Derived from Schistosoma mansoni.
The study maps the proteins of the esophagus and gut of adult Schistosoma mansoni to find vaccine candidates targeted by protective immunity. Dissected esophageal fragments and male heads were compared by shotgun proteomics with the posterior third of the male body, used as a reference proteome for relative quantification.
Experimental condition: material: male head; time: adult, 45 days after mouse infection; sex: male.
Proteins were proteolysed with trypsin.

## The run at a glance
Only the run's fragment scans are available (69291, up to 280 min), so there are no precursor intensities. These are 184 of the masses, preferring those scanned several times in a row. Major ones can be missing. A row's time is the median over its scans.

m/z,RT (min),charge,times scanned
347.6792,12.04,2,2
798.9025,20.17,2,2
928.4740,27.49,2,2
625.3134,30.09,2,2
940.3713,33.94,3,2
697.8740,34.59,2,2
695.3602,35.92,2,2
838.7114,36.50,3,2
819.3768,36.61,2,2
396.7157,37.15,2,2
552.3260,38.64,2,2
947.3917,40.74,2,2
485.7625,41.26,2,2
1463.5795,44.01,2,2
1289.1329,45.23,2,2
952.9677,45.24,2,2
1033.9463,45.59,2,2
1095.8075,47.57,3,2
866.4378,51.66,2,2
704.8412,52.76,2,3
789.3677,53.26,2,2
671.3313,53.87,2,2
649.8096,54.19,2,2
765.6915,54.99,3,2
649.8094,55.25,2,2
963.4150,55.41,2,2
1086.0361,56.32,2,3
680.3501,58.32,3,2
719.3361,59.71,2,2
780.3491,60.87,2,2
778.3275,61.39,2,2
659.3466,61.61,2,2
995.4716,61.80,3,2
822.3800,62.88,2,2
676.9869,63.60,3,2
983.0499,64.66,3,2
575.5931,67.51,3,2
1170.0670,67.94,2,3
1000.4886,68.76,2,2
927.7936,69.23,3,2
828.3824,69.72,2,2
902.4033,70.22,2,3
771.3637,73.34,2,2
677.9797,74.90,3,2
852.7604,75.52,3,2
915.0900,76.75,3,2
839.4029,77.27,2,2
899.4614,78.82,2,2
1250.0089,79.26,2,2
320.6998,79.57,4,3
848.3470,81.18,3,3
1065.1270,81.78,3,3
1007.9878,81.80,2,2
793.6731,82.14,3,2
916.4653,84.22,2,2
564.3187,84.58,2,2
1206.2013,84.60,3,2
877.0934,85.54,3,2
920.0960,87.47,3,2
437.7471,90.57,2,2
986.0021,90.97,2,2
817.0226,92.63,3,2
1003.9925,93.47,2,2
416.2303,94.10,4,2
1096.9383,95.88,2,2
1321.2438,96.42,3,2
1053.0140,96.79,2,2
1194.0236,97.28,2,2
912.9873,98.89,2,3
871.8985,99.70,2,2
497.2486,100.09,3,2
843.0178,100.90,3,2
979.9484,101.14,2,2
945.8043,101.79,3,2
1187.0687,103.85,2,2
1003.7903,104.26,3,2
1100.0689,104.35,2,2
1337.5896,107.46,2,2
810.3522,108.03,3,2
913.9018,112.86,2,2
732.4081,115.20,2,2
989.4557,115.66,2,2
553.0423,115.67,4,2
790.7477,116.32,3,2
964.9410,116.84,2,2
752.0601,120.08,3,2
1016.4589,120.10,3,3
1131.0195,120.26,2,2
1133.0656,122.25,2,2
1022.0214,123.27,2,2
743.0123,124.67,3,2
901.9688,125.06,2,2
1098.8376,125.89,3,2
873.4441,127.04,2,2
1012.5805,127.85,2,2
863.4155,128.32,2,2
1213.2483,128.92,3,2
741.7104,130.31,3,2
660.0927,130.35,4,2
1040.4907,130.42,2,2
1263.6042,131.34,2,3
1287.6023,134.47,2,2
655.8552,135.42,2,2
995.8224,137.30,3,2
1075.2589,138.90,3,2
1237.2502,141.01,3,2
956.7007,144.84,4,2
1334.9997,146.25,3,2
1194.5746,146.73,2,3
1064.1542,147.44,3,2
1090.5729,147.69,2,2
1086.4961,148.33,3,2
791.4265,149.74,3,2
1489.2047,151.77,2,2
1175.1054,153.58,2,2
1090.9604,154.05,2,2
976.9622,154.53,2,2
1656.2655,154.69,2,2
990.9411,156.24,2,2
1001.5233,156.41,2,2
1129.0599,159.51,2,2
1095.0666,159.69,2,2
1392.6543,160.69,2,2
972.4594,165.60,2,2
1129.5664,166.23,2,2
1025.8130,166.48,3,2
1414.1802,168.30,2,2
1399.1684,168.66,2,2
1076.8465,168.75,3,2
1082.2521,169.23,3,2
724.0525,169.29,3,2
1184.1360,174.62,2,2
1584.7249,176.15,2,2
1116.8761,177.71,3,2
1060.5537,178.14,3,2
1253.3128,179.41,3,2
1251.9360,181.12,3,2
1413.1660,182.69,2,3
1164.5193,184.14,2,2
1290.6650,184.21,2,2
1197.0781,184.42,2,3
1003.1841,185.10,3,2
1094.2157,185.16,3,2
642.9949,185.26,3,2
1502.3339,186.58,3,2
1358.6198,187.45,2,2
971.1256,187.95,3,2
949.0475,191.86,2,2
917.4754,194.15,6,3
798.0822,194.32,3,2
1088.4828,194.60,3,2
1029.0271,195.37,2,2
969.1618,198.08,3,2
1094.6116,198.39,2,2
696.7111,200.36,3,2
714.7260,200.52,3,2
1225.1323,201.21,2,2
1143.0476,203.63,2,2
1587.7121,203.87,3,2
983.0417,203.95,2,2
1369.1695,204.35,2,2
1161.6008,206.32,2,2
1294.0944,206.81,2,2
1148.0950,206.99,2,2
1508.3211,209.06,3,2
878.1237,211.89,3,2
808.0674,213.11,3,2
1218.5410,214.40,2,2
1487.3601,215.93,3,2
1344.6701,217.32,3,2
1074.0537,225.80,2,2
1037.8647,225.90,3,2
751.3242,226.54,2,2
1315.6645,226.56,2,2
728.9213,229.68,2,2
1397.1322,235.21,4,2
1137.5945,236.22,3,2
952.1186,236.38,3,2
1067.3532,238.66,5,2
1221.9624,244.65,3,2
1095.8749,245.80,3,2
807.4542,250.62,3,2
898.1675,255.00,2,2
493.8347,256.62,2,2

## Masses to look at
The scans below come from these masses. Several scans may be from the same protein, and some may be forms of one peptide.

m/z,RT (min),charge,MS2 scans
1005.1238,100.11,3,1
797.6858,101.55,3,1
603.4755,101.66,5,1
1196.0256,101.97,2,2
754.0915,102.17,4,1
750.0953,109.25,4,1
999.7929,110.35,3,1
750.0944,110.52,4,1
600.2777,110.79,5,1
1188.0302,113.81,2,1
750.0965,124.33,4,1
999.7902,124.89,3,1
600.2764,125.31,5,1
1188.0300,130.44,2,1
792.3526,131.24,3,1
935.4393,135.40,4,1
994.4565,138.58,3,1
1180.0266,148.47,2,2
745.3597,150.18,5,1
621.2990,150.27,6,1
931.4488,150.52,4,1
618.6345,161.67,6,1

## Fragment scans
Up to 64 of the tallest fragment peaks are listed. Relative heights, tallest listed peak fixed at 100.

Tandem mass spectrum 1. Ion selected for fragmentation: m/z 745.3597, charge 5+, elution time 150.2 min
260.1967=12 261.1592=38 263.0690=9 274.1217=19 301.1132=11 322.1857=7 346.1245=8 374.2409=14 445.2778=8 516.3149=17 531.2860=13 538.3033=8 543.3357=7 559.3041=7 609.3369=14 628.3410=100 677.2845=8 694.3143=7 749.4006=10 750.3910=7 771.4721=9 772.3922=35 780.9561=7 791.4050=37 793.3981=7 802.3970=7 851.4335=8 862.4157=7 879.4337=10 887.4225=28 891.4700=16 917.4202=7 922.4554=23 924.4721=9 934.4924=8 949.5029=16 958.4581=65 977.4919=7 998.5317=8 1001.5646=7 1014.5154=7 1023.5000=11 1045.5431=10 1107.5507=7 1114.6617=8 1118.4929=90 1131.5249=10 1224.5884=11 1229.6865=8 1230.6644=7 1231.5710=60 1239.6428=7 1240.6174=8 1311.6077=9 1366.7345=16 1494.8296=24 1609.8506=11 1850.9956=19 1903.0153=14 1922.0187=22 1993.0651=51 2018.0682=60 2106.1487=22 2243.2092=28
Assignments: 260.1967 is y2+, 374.2409 is y3+, 445.2778 is y4+, 516.3149 is y5+, 1001.5646 is y9+, 1114.6617 is y10+, 1229.6865 is y11+, 1366.7345 is y12+, 1494.8296 is y13+, 1609.8506 is y14+, 1850.9956 is y17+, 1922.0187 is y18+, 1993.0651 is y19+, 2106.1487 is y20+, 2243.2092 is y21+, 301.1132 is b3+, 322.1857 is internal AIH, 346.1245 is internal SEE
Peptide: NADMSEEM[+15.9949]QEDAIHIAAGAIDKHDLEKDIAANIK 50%; or NADM[+15.9949]SEEMQEDAIHIAAGAIDKHDLEKDIAANIK 40%
The fragments leave the site open.

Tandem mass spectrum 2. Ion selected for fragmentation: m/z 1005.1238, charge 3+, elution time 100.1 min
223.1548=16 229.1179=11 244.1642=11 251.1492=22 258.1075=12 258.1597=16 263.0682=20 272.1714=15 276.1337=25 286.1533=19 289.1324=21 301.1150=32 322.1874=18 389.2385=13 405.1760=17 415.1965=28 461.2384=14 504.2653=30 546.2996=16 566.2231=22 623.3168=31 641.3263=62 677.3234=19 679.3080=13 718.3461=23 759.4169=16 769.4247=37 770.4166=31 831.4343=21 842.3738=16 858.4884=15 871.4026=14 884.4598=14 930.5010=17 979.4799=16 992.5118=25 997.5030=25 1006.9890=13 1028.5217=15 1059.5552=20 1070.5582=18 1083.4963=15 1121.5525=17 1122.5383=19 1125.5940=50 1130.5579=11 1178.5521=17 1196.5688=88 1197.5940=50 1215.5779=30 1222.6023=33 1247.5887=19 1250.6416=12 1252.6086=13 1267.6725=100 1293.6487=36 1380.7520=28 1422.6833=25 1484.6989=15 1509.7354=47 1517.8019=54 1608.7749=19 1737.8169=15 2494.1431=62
Assignments: 389.2385 is y3+, 504.2653 is y4+, 641.3263 is y5+, 769.4247 is y6+, 884.4598 is y7+, 1125.5940 is y10+, 1267.6725 is y12+, 1380.7520 is y13+, 1517.8019 is y14+, 759.4169 is y14++, 301.1150 is b3+, 623.3168 is y5-H2O+, 1250.6416 is y12-NH3+, 1028.5217 is y19-H2O++, 322.1874 is internal AIH
Peptide: NADM[+15.9949]SEEM[+15.9949]QEDAIHIAAGAIDKHDLEK 90%

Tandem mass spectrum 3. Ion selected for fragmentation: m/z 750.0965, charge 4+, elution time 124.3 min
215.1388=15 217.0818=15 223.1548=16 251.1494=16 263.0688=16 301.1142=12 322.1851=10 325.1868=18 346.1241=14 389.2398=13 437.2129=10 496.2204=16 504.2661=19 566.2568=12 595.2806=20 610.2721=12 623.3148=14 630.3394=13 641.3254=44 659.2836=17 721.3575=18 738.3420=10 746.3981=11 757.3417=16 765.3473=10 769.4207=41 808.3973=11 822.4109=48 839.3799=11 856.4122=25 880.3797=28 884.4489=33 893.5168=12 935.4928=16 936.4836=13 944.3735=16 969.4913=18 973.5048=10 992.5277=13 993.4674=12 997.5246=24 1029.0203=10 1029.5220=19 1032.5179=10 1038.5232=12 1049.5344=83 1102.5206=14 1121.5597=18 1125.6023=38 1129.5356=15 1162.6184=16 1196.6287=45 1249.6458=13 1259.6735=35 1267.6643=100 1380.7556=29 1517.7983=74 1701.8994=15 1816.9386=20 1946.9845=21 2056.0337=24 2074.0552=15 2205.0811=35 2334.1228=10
Relative to scan 2, the neutral mass is about 15.99 Da lighter. The peaks in common include that scan's y4+, y5+, y6+, y7+, y10+, y12+, y13+ and y14+.
Assignments: 389.2398 is y3+, 504.2661 is y4+, 641.3254 is y5+, 769.4207 is y6+, 884.4489 is y7+, 997.5246 is y8+, 1125.6023 is y10+, 1196.6287 is y11+, 1267.6643 is y12+, 1380.7556 is y13+, 1517.7983 is y14+, 1816.9386 is y17+, 973.5048 is y18++, 2074.0552 is y19+, 2205.0811 is y20+, 2334.1228 is y21+, 301.1142 is b3+, 623.3148 is y5-H2O+, 1249.6458 is y12-H2O+, 2056.0337 is y19-H2O+, 1029.0203 is y19-NH3++, 217.0818 is internal SE, 223.1548 is internal IH-CO, 251.1494 is internal IH, 263.0688 is internal DM[+15.9949], 322.1851 is internal AIH, 346.1241 is internal SEE, 437.2129 is internal DAIH, 1029.5220 is y19-NH3++ isotope
Peptide: NADM[+15.9949]SEEMQEDAIHIAAGAIDKHDLEK 55%; or NADMSEEM[+15.9949]QEDAIHIAAGAIDKHDLEK 45%
The fragments leave the site open.

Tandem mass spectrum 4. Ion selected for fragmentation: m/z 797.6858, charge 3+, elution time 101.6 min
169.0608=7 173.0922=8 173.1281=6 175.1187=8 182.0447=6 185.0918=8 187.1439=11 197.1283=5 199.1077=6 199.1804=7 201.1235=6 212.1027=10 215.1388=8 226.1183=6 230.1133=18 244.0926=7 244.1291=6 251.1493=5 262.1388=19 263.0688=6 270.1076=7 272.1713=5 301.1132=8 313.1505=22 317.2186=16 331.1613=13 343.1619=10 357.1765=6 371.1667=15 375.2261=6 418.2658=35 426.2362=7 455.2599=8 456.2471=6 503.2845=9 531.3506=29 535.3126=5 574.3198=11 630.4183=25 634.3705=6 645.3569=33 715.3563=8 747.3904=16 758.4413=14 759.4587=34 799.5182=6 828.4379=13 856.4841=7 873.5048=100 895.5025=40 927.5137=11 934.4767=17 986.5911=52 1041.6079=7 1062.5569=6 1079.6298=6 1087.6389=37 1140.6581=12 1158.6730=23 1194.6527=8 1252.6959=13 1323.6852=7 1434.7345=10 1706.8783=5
Compared with scan 2, this peptide measures about 622.31 Da lighter. Shared peaks include that scan's b3+. Moved by the same mass: scan 2's y7+ to 262.1388 (y2+ here), y10+ to 503.2845 (y5+ here), y12+ to 645.3569 (y7+ here), y13+ to 758.4413 (y8+ here), y14+ to 895.5025 (y9+ here).
Assignments: 262.1388 is y2+, 375.2261 is y3+, 503.2845 is y5+, 574.3198 is y6+, 645.3569 is y7+, 758.4413 is y8+, 895.5025 is y9+, 1079.6298 is y11+, 1194.6527 is y12+, 1323.6852 is y13+, 301.1132 is b3+, 244.1291 is y2-H2O+, 1434.7345 is y14-NH3+, 169.0608 is b2-NH3+, 357.1765 is internal GAID
Peptide: NADM[+15.9949]SEEM[+15.9949]QEDAIHIAAGAIDK 99%

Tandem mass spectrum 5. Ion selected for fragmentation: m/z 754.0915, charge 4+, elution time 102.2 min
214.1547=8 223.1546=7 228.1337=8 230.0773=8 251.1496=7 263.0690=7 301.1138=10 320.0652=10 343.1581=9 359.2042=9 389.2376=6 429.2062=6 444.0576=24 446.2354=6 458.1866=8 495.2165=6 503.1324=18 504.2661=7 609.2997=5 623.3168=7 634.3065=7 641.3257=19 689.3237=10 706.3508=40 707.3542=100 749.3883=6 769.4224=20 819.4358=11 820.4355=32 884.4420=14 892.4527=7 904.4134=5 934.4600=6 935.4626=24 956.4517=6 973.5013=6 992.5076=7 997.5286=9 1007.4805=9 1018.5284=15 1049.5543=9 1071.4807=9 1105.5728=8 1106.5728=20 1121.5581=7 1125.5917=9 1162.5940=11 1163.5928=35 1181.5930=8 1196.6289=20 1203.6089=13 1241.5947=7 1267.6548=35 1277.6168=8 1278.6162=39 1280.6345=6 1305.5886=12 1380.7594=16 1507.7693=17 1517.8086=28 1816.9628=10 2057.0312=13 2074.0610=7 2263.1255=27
Same neutral mass as scan 2, at another charge, but 2 min later. The peaks in common include scan 2's y4+, y5+, y6+, y7+, y10+, y12+, y13+ and y14+.
Assignments: 389.2376 is y3+, 504.2661 is y4+, 641.3257 is y5+, 769.4224 is y6+, 884.4420 is y7+, 997.5286 is y8+, 1125.5917 is y10+, 1196.6289 is y11+, 1267.6548 is y12+, 1380.7594 is y13+, 1517.8086 is y14+, 1816.9628 is y17+, 973.5013 is y18++, 2074.0610 is y19+, 301.1138 is b3+, 623.3168 is y5-H2O+, 2057.0312 is y19-NH3+, 495.2165 is internal HDLE
Peptide: NADM[+15.9949]SEEM[+15.9949]QEDAIHIAAGAIDKHDLEK 99%

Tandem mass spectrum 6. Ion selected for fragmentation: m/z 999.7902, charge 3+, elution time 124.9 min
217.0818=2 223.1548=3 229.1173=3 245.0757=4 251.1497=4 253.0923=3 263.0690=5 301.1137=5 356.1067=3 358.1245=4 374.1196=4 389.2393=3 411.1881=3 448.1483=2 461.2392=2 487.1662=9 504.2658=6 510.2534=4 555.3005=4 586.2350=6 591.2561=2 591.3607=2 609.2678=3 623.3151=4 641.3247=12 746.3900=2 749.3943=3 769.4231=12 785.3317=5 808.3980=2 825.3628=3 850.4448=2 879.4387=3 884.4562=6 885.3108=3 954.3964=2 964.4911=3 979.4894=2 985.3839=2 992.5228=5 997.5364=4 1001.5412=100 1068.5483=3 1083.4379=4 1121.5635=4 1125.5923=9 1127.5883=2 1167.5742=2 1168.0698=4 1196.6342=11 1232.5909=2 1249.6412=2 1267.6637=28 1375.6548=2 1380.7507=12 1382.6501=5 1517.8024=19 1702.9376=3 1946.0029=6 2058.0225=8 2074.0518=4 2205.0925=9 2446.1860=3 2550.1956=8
Compared with scan 5, the neutral mass is about 15.99 Da lighter. Shared peaks include scan 5's y7+, y8+, y10+, y11+, y12+, y13+, y14+ and y19+.
Assignments: 389.2393 is y3+, 504.2658 is y4+, 641.3247 is y5+, 769.4231 is y6+, 884.4562 is y7+, 997.5364 is y8+, 1125.5923 is y10+, 1196.6342 is y11+, 1267.6637 is y12+, 1380.7507 is y13+, 1517.8024 is y14+, 1946.0029 is y18+, 2074.0518 is y19+, 2205.0925 is y20+, 1167.5742 is y21++, 2550.1956 is y23+, 301.1137 is b3+, 448.1483 is b4+, 623.3151 is y5-H2O+, 1249.6412 is y12-H2O+, 964.4911 is y18-H2O++, 2446.1860 is y22-NH3+, 217.0818 is internal SE, 223.1548 is internal IH-CO, 229.1173 is internal ID, 245.0757 is internal ED, 251.1497 is internal IH, 253.0923 is internal HD, 263.0690 is internal DM[+15.9949], 1168.0698 is y21++ isotope
Peptide: NADM[+15.9949]SEEMQEDAIHIAAGAIDKHDLEK 99%

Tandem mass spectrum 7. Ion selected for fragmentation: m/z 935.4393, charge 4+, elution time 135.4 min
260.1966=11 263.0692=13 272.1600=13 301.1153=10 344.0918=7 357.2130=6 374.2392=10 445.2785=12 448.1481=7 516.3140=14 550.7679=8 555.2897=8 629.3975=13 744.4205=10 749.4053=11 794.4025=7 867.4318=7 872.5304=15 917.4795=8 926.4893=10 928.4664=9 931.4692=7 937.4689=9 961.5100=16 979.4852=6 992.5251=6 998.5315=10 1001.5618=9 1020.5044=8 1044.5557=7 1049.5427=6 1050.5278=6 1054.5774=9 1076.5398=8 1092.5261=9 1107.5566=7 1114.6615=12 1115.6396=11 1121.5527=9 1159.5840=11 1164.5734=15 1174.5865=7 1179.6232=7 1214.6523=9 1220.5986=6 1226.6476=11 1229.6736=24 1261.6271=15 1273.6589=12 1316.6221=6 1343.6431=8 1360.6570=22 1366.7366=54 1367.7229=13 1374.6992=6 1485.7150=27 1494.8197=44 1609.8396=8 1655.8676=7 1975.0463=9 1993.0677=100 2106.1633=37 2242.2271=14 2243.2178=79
Compared with scan 2, this peptide measures about 725.38 Da heavier. Recurring here: scan 2's b3+. Shifted by that mass: scan 2's y6+ to 1494.8197 (y13+ here), y7+ to 1609.8396 (y14+ here), y12+ to 1993.0677 (y19+ here), y13+ to 2106.1633 (y20+ here), y14+ to 2243.2178 (y21+ here).
Assignments: 260.1966 is y2+, 374.2392 is y3+, 445.2785 is y4+, 516.3140 is y5+, 629.3975 is y6+, 744.4205 is y7+, 872.5304 is y8+, 1001.5618 is y9+, 1114.6615 is y10+, 1229.6736 is y11+, 1366.7366 is y12+, 1494.8197 is y13+, 1609.8396 is y14+, 961.5100 is y18++, 1993.0677 is y19+, 2106.1633 is y20+, 2243.2178 is y21+, 301.1153 is b3+, 448.1481 is b4+, 357.2130 is y3-NH3+, 917.4795 is y17-NH3++, 1975.0463 is y19-H2O+, 1044.5557 is y20-H2O++, 263.0692 is internal DM[+15.9949]
Peptide: NADM[+15.9949]SEEM[+15.9949]QEDAIHIAAGAIDKHDLEKDIAANIK 90%

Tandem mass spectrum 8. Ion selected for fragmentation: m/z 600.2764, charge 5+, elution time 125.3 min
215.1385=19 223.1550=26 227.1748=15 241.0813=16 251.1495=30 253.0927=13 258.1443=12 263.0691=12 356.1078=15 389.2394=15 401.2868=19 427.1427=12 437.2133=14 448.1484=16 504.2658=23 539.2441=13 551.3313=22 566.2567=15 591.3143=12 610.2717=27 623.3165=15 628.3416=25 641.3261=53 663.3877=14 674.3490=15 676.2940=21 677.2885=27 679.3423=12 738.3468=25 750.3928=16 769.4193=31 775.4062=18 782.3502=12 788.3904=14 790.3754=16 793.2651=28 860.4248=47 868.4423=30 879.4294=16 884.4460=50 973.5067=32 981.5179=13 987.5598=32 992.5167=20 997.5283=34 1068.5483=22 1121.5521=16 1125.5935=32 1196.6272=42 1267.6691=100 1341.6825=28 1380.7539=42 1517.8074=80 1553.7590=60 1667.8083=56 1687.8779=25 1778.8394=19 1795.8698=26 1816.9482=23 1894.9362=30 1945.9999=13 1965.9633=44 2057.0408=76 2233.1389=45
Same neutral mass as scan 6, at another charge and at about the same time. Recurring here: scan 6's y7+, y8+, y10+, y11+, y12+, y13+, y14+ and y18+.
Assignments: 389.2394 is y3+, 504.2658 is y4+, 641.3261 is y5+, 769.4193 is y6+, 884.4460 is y7+, 997.5283 is y8+, 1125.5935 is y10+, 1196.6272 is y11+, 1267.6691 is y12+, 1380.7539 is y13+, 1517.8074 is y14+, 1816.9482 is y17+, 1945.9999 is y18+, 973.5067 is y18++, 448.1484 is b4+, 793.2651 is b7+, 258.1443 is y2-H2O+, 623.3165 is y5-H2O+, 750.3928 is y14-H2O++, 2057.0408 is y19-NH3+, 223.1550 is internal IH-CO, 251.1495 is internal IH, 253.0927 is internal HD, 263.0691 is internal DM[+15.9949], 437.2133 is internal DAIH
Peptide: NADM[+15.9949]SEEMQEDAIHIAAGAIDKHDLEK 99%

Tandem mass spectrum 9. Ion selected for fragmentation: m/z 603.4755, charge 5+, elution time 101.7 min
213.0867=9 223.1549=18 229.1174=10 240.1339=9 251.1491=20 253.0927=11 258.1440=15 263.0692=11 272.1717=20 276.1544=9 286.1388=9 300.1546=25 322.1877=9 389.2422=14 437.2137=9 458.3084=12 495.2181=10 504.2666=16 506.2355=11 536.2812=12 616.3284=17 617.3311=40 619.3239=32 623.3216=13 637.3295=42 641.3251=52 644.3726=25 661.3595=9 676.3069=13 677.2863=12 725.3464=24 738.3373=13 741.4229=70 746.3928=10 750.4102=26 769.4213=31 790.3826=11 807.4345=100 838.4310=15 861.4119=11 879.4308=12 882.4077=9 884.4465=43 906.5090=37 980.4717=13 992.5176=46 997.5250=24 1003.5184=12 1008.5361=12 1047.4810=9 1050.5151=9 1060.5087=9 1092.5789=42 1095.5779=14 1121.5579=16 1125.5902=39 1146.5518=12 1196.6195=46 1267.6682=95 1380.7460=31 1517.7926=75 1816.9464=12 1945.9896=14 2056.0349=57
Same neutral mass as scan 5, in a different charge state. The peaks in common include that scan's y7+, y8+, y10+, y11+, y12+, y13+, y14+ and y17+.
Assignments: 276.1544 is y2+, 389.2422 is y3+, 504.2666 is y4+, 641.3251 is y5+, 769.4213 is y6+, 884.4465 is y7+, 997.5250 is y8+, 1125.5902 is y10+, 1196.6195 is y11+, 1267.6682 is y12+, 1380.7460 is y13+, 1517.7926 is y14+, 1816.9464 is y17+, 1945.9896 is y18+, 258.1440 is y2-H2O+, 623.3216 is y5-H2O+, 750.4102 is y14-H2O++, 807.4345 is y15-NH3++, 2056.0349 is y19-H2O+, 223.1549 is internal IH-CO, 229.1174 is internal ID, 251.1491 is internal IH, 253.0927 is internal HD, 263.0692 is internal DM[+15.9949], 300.1546 is internal DAI, 322.1877 is internal AIH, 437.2137 is internal DAIH, 495.2181 is internal HDLE
Peptide: NADM[+15.9949]SEEM[+15.9949]QEDAIHIAAGAIDKHDLEK 99%

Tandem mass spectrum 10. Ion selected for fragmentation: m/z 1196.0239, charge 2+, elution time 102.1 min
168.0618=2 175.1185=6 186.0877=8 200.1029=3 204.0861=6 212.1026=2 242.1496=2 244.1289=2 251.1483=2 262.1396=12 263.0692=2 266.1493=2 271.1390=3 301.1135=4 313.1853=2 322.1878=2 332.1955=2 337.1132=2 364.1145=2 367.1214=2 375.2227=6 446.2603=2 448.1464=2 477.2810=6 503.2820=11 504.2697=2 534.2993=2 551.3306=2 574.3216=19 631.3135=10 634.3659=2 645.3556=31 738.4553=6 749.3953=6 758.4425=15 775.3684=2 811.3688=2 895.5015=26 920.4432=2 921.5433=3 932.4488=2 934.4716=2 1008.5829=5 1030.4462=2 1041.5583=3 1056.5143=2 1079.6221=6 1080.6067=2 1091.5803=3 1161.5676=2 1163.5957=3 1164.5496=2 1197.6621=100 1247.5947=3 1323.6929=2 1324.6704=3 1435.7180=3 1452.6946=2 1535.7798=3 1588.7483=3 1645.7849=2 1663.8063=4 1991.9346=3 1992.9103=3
Same neutral mass as scan 4, in a different charge state. Shared peaks include that scan's y3+, y5+, y6+, y7+, y8+, y9+, y11+ and y13+.
Assignments: 262.1396 is y2+, 375.2227 is y3+, 446.2603 is y4+, 503.2820 is y5+, 574.3216 is y6+, 645.3556 is y7+, 758.4425 is y8+, 895.5015 is y9+, 1008.5829 is y10+, 1079.6221 is y11+, 1323.6929 is y13+, 186.0877 is b2+, 301.1135 is b3+, 448.1464 is b4+, 244.1289 is y2-H2O+, 200.1029 is internal AAG, 242.1496 is internal GAI, 271.1390 is internal AAGA, 313.1853 is internal IAAG, 322.1878 is internal AIH, 364.1145 is internal M[+15.9949]SE
Peptide: NADM[+15.9949]SEEM[+15.9949]QEDAIHIAAGAIDK 99%

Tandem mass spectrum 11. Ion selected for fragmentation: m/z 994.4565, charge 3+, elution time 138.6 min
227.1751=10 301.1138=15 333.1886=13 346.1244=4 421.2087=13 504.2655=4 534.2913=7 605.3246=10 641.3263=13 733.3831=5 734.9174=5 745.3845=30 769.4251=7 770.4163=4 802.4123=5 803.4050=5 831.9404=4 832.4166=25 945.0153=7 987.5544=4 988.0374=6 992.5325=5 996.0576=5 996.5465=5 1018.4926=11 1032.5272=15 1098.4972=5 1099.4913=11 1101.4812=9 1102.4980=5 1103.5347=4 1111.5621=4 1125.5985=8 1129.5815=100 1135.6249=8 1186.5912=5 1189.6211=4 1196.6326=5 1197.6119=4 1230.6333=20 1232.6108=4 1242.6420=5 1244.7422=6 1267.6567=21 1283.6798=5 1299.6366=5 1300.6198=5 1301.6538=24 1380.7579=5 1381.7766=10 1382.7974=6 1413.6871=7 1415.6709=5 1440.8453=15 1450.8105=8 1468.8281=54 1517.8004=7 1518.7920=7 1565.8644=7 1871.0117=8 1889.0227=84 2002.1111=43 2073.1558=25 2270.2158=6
Relative to scan 8, the neutral mass is about 16.00 Da lighter. The peaks in common include that scan's y4+, y5+, y6+, y10+, y11+, y12+, y13+ and y14+.
Assignments: 504.2655 is y4+, 641.3263 is y5+, 769.4251 is y6+, 1125.5985 is y10+, 1196.6326 is y11+, 1267.6567 is y12+, 1380.7579 is y13+, 1517.8004 is y14+, 301.1138 is b3+, 1518.7920 is y14+ isotope
Peptide: NADMSEEMQEDAIHIAAGAIDKHDLEK 90%

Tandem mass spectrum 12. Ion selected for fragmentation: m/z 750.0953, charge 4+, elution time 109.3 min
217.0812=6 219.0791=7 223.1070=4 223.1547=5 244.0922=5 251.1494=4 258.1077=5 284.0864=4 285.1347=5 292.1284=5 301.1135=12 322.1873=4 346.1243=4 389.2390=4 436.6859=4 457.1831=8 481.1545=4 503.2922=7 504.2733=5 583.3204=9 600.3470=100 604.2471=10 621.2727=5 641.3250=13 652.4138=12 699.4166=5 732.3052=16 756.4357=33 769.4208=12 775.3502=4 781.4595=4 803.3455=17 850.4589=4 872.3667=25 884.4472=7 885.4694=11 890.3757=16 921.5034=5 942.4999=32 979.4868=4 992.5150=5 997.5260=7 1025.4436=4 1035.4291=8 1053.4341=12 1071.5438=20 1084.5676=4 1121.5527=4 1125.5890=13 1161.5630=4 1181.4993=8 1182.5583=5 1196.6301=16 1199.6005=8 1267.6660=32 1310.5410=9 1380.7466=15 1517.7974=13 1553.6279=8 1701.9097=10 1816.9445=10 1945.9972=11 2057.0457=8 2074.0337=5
Assignments: 389.2390 is y3+, 504.2733 is y4+, 641.3250 is y5+, 769.4208 is y6+, 884.4472 is y7+, 997.5260 is y8+, 1125.5890 is y10+, 1196.6301 is y11+, 1267.6660 is y12+, 1380.7466 is y13+, 1517.7974 is y14+, 1701.9097 is y16+, 1816.9445 is y17+, 1945.9972 is y18+, 2074.0337 is y19+, 301.1135 is b3+, 2057.0457 is y19-NH3+, 284.0864 is b3-NH3+, 322.1873 is internal AIH, 346.1243 is internal SEE
Peptide: NADMSEEM[+15.9949]QEDAIHIAAGAIDKHDLEK 50%; or NADM[+15.9949]SEEMQEDAIHIAAGAIDKHDLEK 50%
The fragments leave the site open.

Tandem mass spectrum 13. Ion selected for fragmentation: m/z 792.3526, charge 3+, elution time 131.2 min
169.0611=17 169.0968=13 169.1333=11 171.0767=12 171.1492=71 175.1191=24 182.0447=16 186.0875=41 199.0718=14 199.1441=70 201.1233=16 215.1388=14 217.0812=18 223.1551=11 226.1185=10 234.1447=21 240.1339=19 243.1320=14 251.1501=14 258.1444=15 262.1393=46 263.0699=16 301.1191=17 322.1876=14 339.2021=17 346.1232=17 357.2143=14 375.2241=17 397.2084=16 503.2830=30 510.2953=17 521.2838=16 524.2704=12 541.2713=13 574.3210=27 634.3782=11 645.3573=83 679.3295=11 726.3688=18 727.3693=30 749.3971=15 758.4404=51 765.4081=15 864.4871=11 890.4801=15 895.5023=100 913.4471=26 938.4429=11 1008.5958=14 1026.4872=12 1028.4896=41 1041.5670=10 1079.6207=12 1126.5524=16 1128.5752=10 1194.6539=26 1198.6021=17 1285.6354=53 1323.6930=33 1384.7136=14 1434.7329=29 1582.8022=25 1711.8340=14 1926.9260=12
Relative to scan 10, this peptide measures about 16.00 Da lighter. The peaks in common include that scan's y3+, y5+, y6+, y7+, y8+, y9+, y11+ and y13+.
Assignments: 262.1393 is y2+, 375.2241 is y3+, 503.2830 is y5+, 574.3210 is y6+, 645.3573 is y7+, 758.4404 is y8+, 895.5023 is y9+, 1079.6207 is y11+, 1194.6539 is y12+, 1323.6930 is y13+, 1582.8022 is y15+, 1711.8340 is y16+, 186.0875 is b2+, 357.2143 is y3-H2O+, 1434.7329 is y14-NH3+, 169.0611 is b2-NH3+, 199.0718 is internal SE-H2O, 217.0812 is internal SE, 223.1551 is internal IH-CO, 251.1501 is internal IH, 263.0699 is internal DM[+15.9949], 322.1876 is internal AIH, 346.1232 is internal SEE
Peptide: NADM[+15.9949]SEEMQEDAIHIAAGAIDK 80%; or NADMSEEM[+15.9949]QEDAIHIAAGAIDK 15%
The fragments leave the site open.
Another precursor seems to contribute: VVVSAVNWSELYSK (2+), giving 199.1441 is b2+, 234.1447 is y2+, 397.2084 is y3+, 510.2953 is y4+, 726.3688 is y6+, 1026.4872 is y8+

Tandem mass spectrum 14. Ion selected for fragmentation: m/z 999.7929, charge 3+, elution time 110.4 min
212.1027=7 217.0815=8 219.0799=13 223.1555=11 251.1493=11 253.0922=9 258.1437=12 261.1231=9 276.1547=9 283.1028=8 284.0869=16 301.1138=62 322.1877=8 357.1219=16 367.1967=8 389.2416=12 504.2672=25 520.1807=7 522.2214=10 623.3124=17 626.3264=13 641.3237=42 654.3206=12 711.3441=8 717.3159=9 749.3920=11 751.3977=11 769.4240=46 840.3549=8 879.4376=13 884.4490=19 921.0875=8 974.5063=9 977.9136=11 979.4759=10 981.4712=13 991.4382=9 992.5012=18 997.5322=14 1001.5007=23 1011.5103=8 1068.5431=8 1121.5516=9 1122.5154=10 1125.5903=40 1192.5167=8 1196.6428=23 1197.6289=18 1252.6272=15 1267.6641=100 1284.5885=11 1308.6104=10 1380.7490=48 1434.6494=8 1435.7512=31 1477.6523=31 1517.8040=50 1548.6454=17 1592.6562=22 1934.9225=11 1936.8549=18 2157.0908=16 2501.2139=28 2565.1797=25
Same precursor as scan 6, but 15 min earlier. A modification may sit on another residue here, which would move the fragments between the two sites. Recurring here: scan 6's y6+, y7+, y8+, y10+, y11+, y12+, y13+ and y14+.
Assignments: 276.1547 is y2+, 389.2416 is y3+, 504.2672 is y4+, 641.3237 is y5+, 769.4240 is y6+, 884.4490 is y7+, 997.5322 is y8+, 1125.5903 is y10+, 1196.6428 is y11+, 1267.6641 is y12+, 1380.7490 is y13+, 1517.8040 is y14+, 301.1138 is b3+, 258.1437 is y2-H2O+, 623.3124 is y5-H2O+, 2157.0908 is y20-CH4SO+, 283.1028 is b3-H2O+, 284.0869 is b3-NH3+, 217.0815 is internal SE, 219.0799 is internal MS, 223.1555 is internal IH-CO, 251.1493 is internal IH, 253.0922 is internal HD, 322.1877 is internal AIH
Peptide: NADMSEEM[+15.9949]QEDAIHIAAGAIDKHDLEK 65%; or NADM[+15.9949]SEEMQEDAIHIAAGAIDKHDLEK 30%
The fragments leave the site open.

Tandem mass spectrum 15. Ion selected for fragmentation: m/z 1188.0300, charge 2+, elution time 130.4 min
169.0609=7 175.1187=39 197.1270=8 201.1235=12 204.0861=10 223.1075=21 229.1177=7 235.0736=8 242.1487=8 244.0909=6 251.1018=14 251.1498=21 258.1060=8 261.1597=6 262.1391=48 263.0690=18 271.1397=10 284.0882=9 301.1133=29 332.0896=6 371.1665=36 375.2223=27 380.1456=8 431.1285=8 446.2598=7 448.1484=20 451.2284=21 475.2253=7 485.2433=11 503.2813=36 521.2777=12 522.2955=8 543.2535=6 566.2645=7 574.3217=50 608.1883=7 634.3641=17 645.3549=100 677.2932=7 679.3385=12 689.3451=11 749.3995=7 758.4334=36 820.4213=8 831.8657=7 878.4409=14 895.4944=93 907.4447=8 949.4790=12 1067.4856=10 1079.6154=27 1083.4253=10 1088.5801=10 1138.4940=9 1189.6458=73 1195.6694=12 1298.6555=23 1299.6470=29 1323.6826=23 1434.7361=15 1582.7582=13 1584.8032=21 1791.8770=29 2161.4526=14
Relative to scan 10, this peptide measures about 15.99 Da lighter. The peaks in common include that scan's y4+, y5+, y6+, y7+, y8+, y9+, y11+ and y13+.
Assignments: 262.1391 is y2+, 375.2223 is y3+, 446.2598 is y4+, 503.2813 is y5+, 574.3217 is y6+, 645.3549 is y7+, 758.4334 is y8+, 895.4944 is y9+, 1079.6154 is y11+, 1323.6826 is y13+, 301.1133 is b3+, 448.1484 is b4+, 169.0609 is b2-NH3+, 284.0882 is b3-NH3+, 201.1235 is internal ID-CO, 229.1177 is internal ID, 235.0736 is internal M[+15.9949]S, 242.1487 is internal GAI, 251.1498 is internal IH, 258.1060 is internal QE, 263.0690 is internal DM[+15.9949], 271.1397 is internal AAGA
Peptide: NADM[+15.9949]SEEMQEDAIHIAAGAIDK 99%

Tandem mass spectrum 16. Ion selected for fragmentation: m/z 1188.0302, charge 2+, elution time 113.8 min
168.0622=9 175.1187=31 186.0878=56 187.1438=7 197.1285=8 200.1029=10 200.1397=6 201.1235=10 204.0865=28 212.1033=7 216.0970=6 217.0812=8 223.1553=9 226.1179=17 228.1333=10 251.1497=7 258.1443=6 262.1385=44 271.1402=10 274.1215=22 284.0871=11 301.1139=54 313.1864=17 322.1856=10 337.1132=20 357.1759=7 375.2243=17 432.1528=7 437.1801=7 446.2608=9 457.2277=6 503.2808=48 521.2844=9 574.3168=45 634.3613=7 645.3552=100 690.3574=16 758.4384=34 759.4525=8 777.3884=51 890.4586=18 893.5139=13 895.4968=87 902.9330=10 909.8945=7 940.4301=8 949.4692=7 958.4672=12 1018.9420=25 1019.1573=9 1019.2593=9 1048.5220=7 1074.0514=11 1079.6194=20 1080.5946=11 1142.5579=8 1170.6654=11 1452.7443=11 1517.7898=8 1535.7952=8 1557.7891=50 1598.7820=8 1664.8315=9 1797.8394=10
The same precursor as scan 15, but 17 min earlier. A modification may sit on another residue here, which would move the fragments between the two sites. Shared peaks include scan 15's y3+, y4+, y5+, y6+, y7+, y8+, y9+ and y11+.
Assignments: 262.1385 is y2+, 375.2243 is y3+, 446.2608 is y4+, 503.2808 is y5+, 574.3168 is y6+, 645.3552 is y7+, 758.4384 is y8+, 895.4968 is y9+, 1079.6194 is y11+, 1598.7820 is y15+, 186.0878 is b2+, 301.1139 is b3+, 432.1528 is b4+, 284.0871 is b3-NH3+, 200.1029 is internal AAG, 217.0812 is internal SE, 223.1553 is internal IH-CO, 251.1497 is internal IH, 271.1402 is internal AAGA, 313.1864 is internal IAAG, 322.1856 is internal AIH, 357.1759 is internal GAID
Peptide: NADMSEEM[+15.9949]QEDAIHIAAGAIDK 99%

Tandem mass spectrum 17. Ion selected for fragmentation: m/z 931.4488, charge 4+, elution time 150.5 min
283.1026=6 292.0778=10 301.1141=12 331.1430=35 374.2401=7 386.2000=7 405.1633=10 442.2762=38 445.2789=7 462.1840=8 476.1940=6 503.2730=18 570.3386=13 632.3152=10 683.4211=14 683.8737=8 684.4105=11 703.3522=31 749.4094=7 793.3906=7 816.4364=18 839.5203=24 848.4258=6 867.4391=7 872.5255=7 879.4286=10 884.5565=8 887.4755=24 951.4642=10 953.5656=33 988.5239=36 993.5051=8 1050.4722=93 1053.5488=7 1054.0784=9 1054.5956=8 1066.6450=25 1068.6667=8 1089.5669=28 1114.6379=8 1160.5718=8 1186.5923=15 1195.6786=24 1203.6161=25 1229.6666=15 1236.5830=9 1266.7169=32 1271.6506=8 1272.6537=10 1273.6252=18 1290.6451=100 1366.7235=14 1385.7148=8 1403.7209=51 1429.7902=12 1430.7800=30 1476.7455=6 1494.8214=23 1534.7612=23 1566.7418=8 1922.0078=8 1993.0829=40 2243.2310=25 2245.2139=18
Against scan 7, this peptide measures about 15.96 Da lighter. The peaks in common include scan 7's y4+, y8+, y10+, y11+, y12+, y13+, y19+ and y21+.
Assignments: 374.2401 is y3+, 445.2789 is y4+, 872.5255 is y8+, 1114.6379 is y10+, 1229.6666 is y11+, 1366.7235 is y12+, 683.8737 is y12++, 1494.8214 is y13+, 1922.0078 is y18+, 1993.0829 is y19+, 2243.2310 is y21+, 301.1141 is b3+, 988.5239 is y19-NH3++, 283.1026 is b3-H2O+
Peptide: NADMSEEM[+15.9949]QEDAIHIAAGAIDKHDLEKDIAANIK 55%; or NADM[+15.9949]SEEMQEDAIHIAAGAIDKHDLEKDIAANIK 35%
The fragments leave the site open.

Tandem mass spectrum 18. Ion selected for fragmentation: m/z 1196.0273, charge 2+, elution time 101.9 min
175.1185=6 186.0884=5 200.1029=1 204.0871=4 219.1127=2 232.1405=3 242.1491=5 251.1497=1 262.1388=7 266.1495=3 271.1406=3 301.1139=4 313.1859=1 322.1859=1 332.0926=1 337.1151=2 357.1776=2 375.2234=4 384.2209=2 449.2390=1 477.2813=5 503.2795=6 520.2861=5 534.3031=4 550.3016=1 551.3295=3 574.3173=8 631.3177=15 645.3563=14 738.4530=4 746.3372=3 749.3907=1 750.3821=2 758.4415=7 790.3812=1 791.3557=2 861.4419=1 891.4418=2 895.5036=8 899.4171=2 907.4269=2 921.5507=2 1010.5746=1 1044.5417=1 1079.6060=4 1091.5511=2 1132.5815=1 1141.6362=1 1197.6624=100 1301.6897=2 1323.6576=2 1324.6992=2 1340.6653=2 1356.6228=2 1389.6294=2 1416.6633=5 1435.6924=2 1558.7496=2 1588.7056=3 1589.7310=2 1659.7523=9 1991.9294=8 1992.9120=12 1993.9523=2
The same neutral mass as scan 4, at another charge and at about the same time. Recurring here: scan 4's y2+, y3+, y5+, y6+, y7+, y8+, y9+ and y11+.
Assignments: 262.1388 is y2+, 375.2234 is y3+, 503.2795 is y5+, 574.3173 is y6+, 645.3563 is y7+, 758.4415 is y8+, 895.5036 is y9+, 1079.6060 is y11+, 186.0884 is b2+, 301.1139 is b3+, 200.1029 is internal AAG, 242.1491 is internal GAI, 271.1406 is internal AAGA, 313.1859 is internal IAAG, 322.1859 is internal AIH, 357.1776 is internal GAID
Peptide: NADM[+15.9949]SEEM[+15.9949]QEDAIHIAAGAIDK 90%

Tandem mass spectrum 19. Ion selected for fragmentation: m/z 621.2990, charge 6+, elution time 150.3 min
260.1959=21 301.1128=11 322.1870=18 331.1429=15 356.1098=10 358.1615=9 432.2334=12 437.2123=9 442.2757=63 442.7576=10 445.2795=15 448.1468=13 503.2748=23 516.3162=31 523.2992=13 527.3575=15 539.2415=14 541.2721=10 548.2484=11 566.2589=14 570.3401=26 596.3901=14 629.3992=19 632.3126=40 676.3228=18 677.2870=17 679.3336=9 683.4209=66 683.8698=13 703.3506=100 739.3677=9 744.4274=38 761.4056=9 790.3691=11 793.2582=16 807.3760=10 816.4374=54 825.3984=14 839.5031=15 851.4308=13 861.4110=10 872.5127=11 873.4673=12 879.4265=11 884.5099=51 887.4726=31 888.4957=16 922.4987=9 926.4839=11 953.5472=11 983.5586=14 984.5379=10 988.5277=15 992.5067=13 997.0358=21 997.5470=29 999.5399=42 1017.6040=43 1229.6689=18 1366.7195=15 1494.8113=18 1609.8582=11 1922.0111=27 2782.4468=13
Relative to scan 7, the neutral mass is about 15.98 Da lighter. Shared peaks include that scan's y5+, y6+, y7+, y8+, y11+, y12+, y13+ and y14+.
Assignments: 260.1959 is y2+, 445.2795 is y4+, 516.3162 is y5+, 629.3992 is y6+, 744.4274 is y7+, 872.5127 is y8+, 1229.6689 is y11+, 1366.7195 is y12+, 683.8698 is y12++, 1494.8113 is y13+, 1609.8582 is y14+, 1922.0111 is y18+, 997.0358 is y19++, 301.1128 is b3+, 448.1468 is b4+, 793.2582 is b7+, 983.5586 is y9-H2O+, 984.5379 is y9-NH3+, 888.4957 is y16-H2O++, 988.5277 is y19-NH3++, 2782.4468 is y26-NH3+, 322.1870 is internal AIH, 358.1615 is internal DLE, 437.2123 is internal DAIH
Peptide: NADM[+15.9949]SEEMQEDAIHIAAGAIDKHDLEKDIAANIK 90%

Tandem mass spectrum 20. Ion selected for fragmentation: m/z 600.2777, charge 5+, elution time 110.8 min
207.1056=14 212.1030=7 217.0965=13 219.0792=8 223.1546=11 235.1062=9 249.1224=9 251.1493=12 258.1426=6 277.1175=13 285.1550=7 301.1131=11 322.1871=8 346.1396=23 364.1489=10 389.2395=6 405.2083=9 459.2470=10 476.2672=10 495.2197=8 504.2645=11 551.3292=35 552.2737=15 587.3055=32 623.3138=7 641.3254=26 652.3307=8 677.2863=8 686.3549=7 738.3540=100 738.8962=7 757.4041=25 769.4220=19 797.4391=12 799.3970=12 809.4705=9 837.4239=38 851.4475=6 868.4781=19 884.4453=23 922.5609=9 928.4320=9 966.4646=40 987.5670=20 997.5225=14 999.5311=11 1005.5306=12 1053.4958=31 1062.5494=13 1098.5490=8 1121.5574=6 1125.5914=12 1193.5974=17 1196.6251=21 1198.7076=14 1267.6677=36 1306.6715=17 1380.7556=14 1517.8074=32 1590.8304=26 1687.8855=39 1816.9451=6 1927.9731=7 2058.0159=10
Same neutral mass as scan 6, in a different charge state, but 14 min earlier. The peaks in common include that scan's y6+, y7+, y8+, y10+, y11+, y12+, y13+ and y14+.
Assignments: 389.2395 is y3+, 504.2645 is y4+, 641.3254 is y5+, 769.4220 is y6+, 884.4453 is y7+, 997.5225 is y8+, 1125.5914 is y10+, 1196.6251 is y11+, 1267.6677 is y12+, 1380.7556 is y13+, 1517.8074 is y14+, 1816.9451 is y17+, 301.1131 is b3+, 258.1426 is y2-H2O+, 623.3138 is y5-H2O+, 1927.9731 is y18-H2O+, 495.2197 is internal HDLE
Peptide: NADM[+15.9949]SEEMQEDAIHIAAGAIDKHDLEK 55%; or NADMSEEM[+15.9949]QEDAIHIAAGAIDKHDLEK 45%
The fragments leave the site open.
Another precursor seems to contribute: HLAHQLGLEFFEASAK (3+), giving 251.1493 is b2+, 322.1871 is b3+, 459.2470 is b4+, 587.3055 is b5+, 652.3307 is y6+, 799.3970 is y7+, 999.5311 is b9+, 1098.5490 is y10+

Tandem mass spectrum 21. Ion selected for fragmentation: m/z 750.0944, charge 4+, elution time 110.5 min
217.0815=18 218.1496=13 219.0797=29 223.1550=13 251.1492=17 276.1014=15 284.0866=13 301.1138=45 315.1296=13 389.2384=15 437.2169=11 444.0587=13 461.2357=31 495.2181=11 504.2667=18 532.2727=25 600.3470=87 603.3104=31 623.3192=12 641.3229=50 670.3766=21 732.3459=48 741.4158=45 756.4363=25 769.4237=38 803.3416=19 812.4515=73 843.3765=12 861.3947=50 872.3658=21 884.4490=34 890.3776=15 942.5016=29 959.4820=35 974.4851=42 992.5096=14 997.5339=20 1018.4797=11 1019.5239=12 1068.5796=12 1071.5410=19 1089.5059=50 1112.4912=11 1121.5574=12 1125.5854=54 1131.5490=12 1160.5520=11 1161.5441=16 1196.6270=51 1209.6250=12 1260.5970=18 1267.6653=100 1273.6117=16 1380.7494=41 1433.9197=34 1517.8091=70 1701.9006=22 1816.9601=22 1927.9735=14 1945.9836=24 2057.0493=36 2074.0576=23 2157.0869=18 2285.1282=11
Same neutral mass as scan 6, in a different charge state, but 14 min earlier. A modification may sit on another residue here, which would move the fragments between the two sites. Shared peaks include scan 6's y8+, y10+, y11+, y12+, y13+, y14+, y18+ and y19+.
Assignments: 389.2384 is y3+, 504.2667 is y4+, 641.3229 is y5+, 769.4237 is y6+, 884.4490 is y7+, 997.5339 is y8+, 1068.5796 is y9+, 1125.5854 is y10+, 1196.6270 is y11+, 1267.6653 is y12+, 1380.7494 is y13+, 1517.8091 is y14+, 1816.9601 is y17+, 1945.9836 is y18+, 2074.0576 is y19+, 301.1138 is b3+, 623.3192 is y5-H2O+, 1927.9735 is y18-H2O+, 2057.0493 is y19-NH3+, 2157.0869 is y20-CH4SO+, 284.0866 is b3-NH3+, 217.0815 is internal SE, 219.0797 is internal MS, 223.1550 is internal IH-CO, 251.1492 is internal IH, 276.1014 is internal M[+15.9949]Q, 437.2169 is internal DAIH, 495.2181 is internal HDLE
Peptide: NADMSEEM[+15.9949]QEDAIHIAAGAIDKHDLEK 65%; or NADM[+15.9949]SEEMQEDAIHIAAGAIDKHDLEK 35%
The fragments leave the site open.
Another precursor seems to contribute: KLEADLAAM[+15.9949]QADLEEAANEAK (3+), giving 218.1496 is y2+, 461.2357 is y4+, 532.2727 is y5+, 603.3104 is y6+, 670.3766 is b6+, 741.4158 is b7+, 812.4515 is b8+, 861.3947 is y8+, 959.4820 is b9+, 974.4851 is y9+, 1089.5059 is y10+, 1273.6117 is b12+

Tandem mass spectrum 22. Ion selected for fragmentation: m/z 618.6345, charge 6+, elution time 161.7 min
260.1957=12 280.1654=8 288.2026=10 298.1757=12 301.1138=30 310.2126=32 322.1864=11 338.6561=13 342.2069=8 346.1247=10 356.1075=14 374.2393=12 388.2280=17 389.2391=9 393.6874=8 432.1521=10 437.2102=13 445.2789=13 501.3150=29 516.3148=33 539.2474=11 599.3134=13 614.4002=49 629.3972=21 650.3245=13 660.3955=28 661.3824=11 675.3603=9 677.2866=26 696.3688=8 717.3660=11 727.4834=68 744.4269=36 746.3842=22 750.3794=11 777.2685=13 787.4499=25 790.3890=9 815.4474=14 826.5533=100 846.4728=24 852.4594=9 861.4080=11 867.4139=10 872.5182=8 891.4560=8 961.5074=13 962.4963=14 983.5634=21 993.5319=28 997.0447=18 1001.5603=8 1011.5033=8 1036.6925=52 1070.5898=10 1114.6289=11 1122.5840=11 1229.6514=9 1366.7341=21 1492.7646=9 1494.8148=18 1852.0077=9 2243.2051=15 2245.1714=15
Compared with scan 19, the neutral mass is about 15.99 Da lighter. Shared peaks include scan 19's y5+, y6+, y7+, y8+, y11+, y12+, y13+ and y19++. Moved by the same mass: scan 19's b4+ to 432.1521, b7+ to 777.2685.
Assignments: 260.1957 is y2+, 374.2393 is y3+, 445.2789 is y4+, 516.3148 is y5+, 629.3972 is y6+, 744.4269 is y7+, 872.5182 is y8+, 1001.5603 is y9+, 1114.6289 is y10+, 1229.6514 is y11+, 1366.7341 is y12+, 1494.8148 is y13+, 961.5074 is y18++, 997.0447 is y19++, 2243.2051 is y21+, 301.1138 is b3+, 432.1521 is b4+, 777.2685 is b7+, 983.5634 is y9-H2O+, 675.3603 is y12-NH3++, 322.1864 is internal AIH, 346.1247 is internal SEE, 437.2102 is internal DAIH
Peptide: NADMSEEMQEDAIHIAAGAIDKHDLEKDIAANIK 99%

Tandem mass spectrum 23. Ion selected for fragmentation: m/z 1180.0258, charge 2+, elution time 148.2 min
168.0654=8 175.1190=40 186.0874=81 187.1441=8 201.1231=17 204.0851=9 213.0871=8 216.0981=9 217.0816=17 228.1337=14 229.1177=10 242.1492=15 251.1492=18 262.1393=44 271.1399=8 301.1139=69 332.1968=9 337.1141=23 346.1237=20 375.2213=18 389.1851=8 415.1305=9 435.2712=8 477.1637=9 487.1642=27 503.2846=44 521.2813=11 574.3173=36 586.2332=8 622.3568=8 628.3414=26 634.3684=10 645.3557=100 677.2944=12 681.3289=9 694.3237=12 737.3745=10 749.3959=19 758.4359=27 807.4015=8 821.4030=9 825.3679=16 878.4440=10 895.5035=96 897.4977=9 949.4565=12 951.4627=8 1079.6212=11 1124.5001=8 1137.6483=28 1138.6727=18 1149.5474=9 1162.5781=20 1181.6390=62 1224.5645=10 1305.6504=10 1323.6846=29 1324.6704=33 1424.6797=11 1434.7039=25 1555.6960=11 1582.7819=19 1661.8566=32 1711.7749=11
Against scan 15, the neutral mass is about 16.01 Da lighter. Recurring here: that scan's y3+, y5+, y6+, y7+, y8+, y9+, y11+ and y13+.
Assignments: 262.1393 is y2+, 375.2213 is y3+, 503.2846 is y5+, 574.3173 is y6+, 645.3557 is y7+, 758.4359 is y8+, 895.5035 is y9+, 1079.6212 is y11+, 1323.6846 is y13+, 1582.7819 is y15+, 186.0874 is b2+, 301.1139 is b3+, 1434.7039 is y14-NH3+, 415.1305 is b4-NH3+, 201.1231 is internal ID-CO, 217.0816 is internal SE, 229.1177 is internal ID, 242.1492 is internal GAI, 251.1492 is internal IH, 271.1399 is internal AAGA, 346.1237 is internal SEE, 435.2712 is internal AIHI, 477.1637 is internal MSEE
Peptide: NADMSEEMQEDAIHIAAGAIDK 99%

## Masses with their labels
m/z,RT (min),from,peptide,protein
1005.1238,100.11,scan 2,NADM[+15.9949]SEEM[+15.9949]QEDAIHIAAGAIDKHDLEK,DLC
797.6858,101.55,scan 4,NADM[+15.9949]SEEM[+15.9949]QEDAIHIAAGAIDK,DLC
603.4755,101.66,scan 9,NADM[+15.9949]SEEM[+15.9949]QEDAIHIAAGAIDKHDLEK,DLC
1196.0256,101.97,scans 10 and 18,NADM[+15.9949]SEEM[+15.9949]QEDAIHIAAGAIDK,DLC
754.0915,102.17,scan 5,NADM[+15.9949]SEEM[+15.9949]QEDAIHIAAGAIDKHDLEK,DLC
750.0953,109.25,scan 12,NADMSEEM[+15.9949]QEDAIHIAAGAIDKHDLEK (site uncertain),DLC
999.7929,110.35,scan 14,NADMSEEM[+15.9949]QEDAIHIAAGAIDKHDLEK (site uncertain),DLC
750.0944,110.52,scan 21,NADMSEEM[+15.9949]QEDAIHIAAGAIDKHDLEK (site uncertain),DLC
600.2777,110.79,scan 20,NADM[+15.9949]SEEMQEDAIHIAAGAIDKHDLEK (site uncertain),DLC
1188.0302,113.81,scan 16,NADMSEEM[+15.9949]QEDAIHIAAGAIDK,DLC
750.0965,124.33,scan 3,NADM[+15.9949]SEEMQEDAIHIAAGAIDKHDLEK (site uncertain),DLC
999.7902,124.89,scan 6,NADM[+15.9949]SEEMQEDAIHIAAGAIDKHDLEK,DLC
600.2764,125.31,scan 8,NADM[+15.9949]SEEMQEDAIHIAAGAIDKHDLEK,DLC
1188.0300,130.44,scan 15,NADM[+15.9949]SEEMQEDAIHIAAGAIDK,DLC
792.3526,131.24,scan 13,NADM[+15.9949]SEEMQEDAIHIAAGAIDK (site uncertain),DLC
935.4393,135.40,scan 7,NADM[+15.9949]SEEM[+15.9949]QEDAIHIAAGAIDKHDLEKDIAANIK,DLC
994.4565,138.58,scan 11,NADMSEEMQEDAIHIAAGAIDKHDLEK,DLC
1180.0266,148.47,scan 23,NADMSEEMQEDAIHIAAGAIDK,DLC
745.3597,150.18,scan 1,NADMSEEM[+15.9949]QEDAIHIAAGAIDKHDLEKDIAANIK (site uncertain),DLC
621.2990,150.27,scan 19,NADM[+15.9949]SEEMQEDAIHIAAGAIDKHDLEKDIAANIK,DLC
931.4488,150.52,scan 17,NADMSEEM[+15.9949]QEDAIHIAAGAIDKHDLEKDIAANIK (site uncertain),DLC
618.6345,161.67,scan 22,NADMSEEMQEDAIHIAAGAIDKHDLEKDIAANIK,DLC

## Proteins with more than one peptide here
- Scans 1, 2, 3, 4, 5, 6, 7, 8, 9, 10, 11, 12, 13, 14, 15, 16, 17, 18, 19, 20, 21, 22 and 23: 3 peptides of Dynein light chain (DLC, Q94758). These scans cover residues 10-43 of its 89 residues.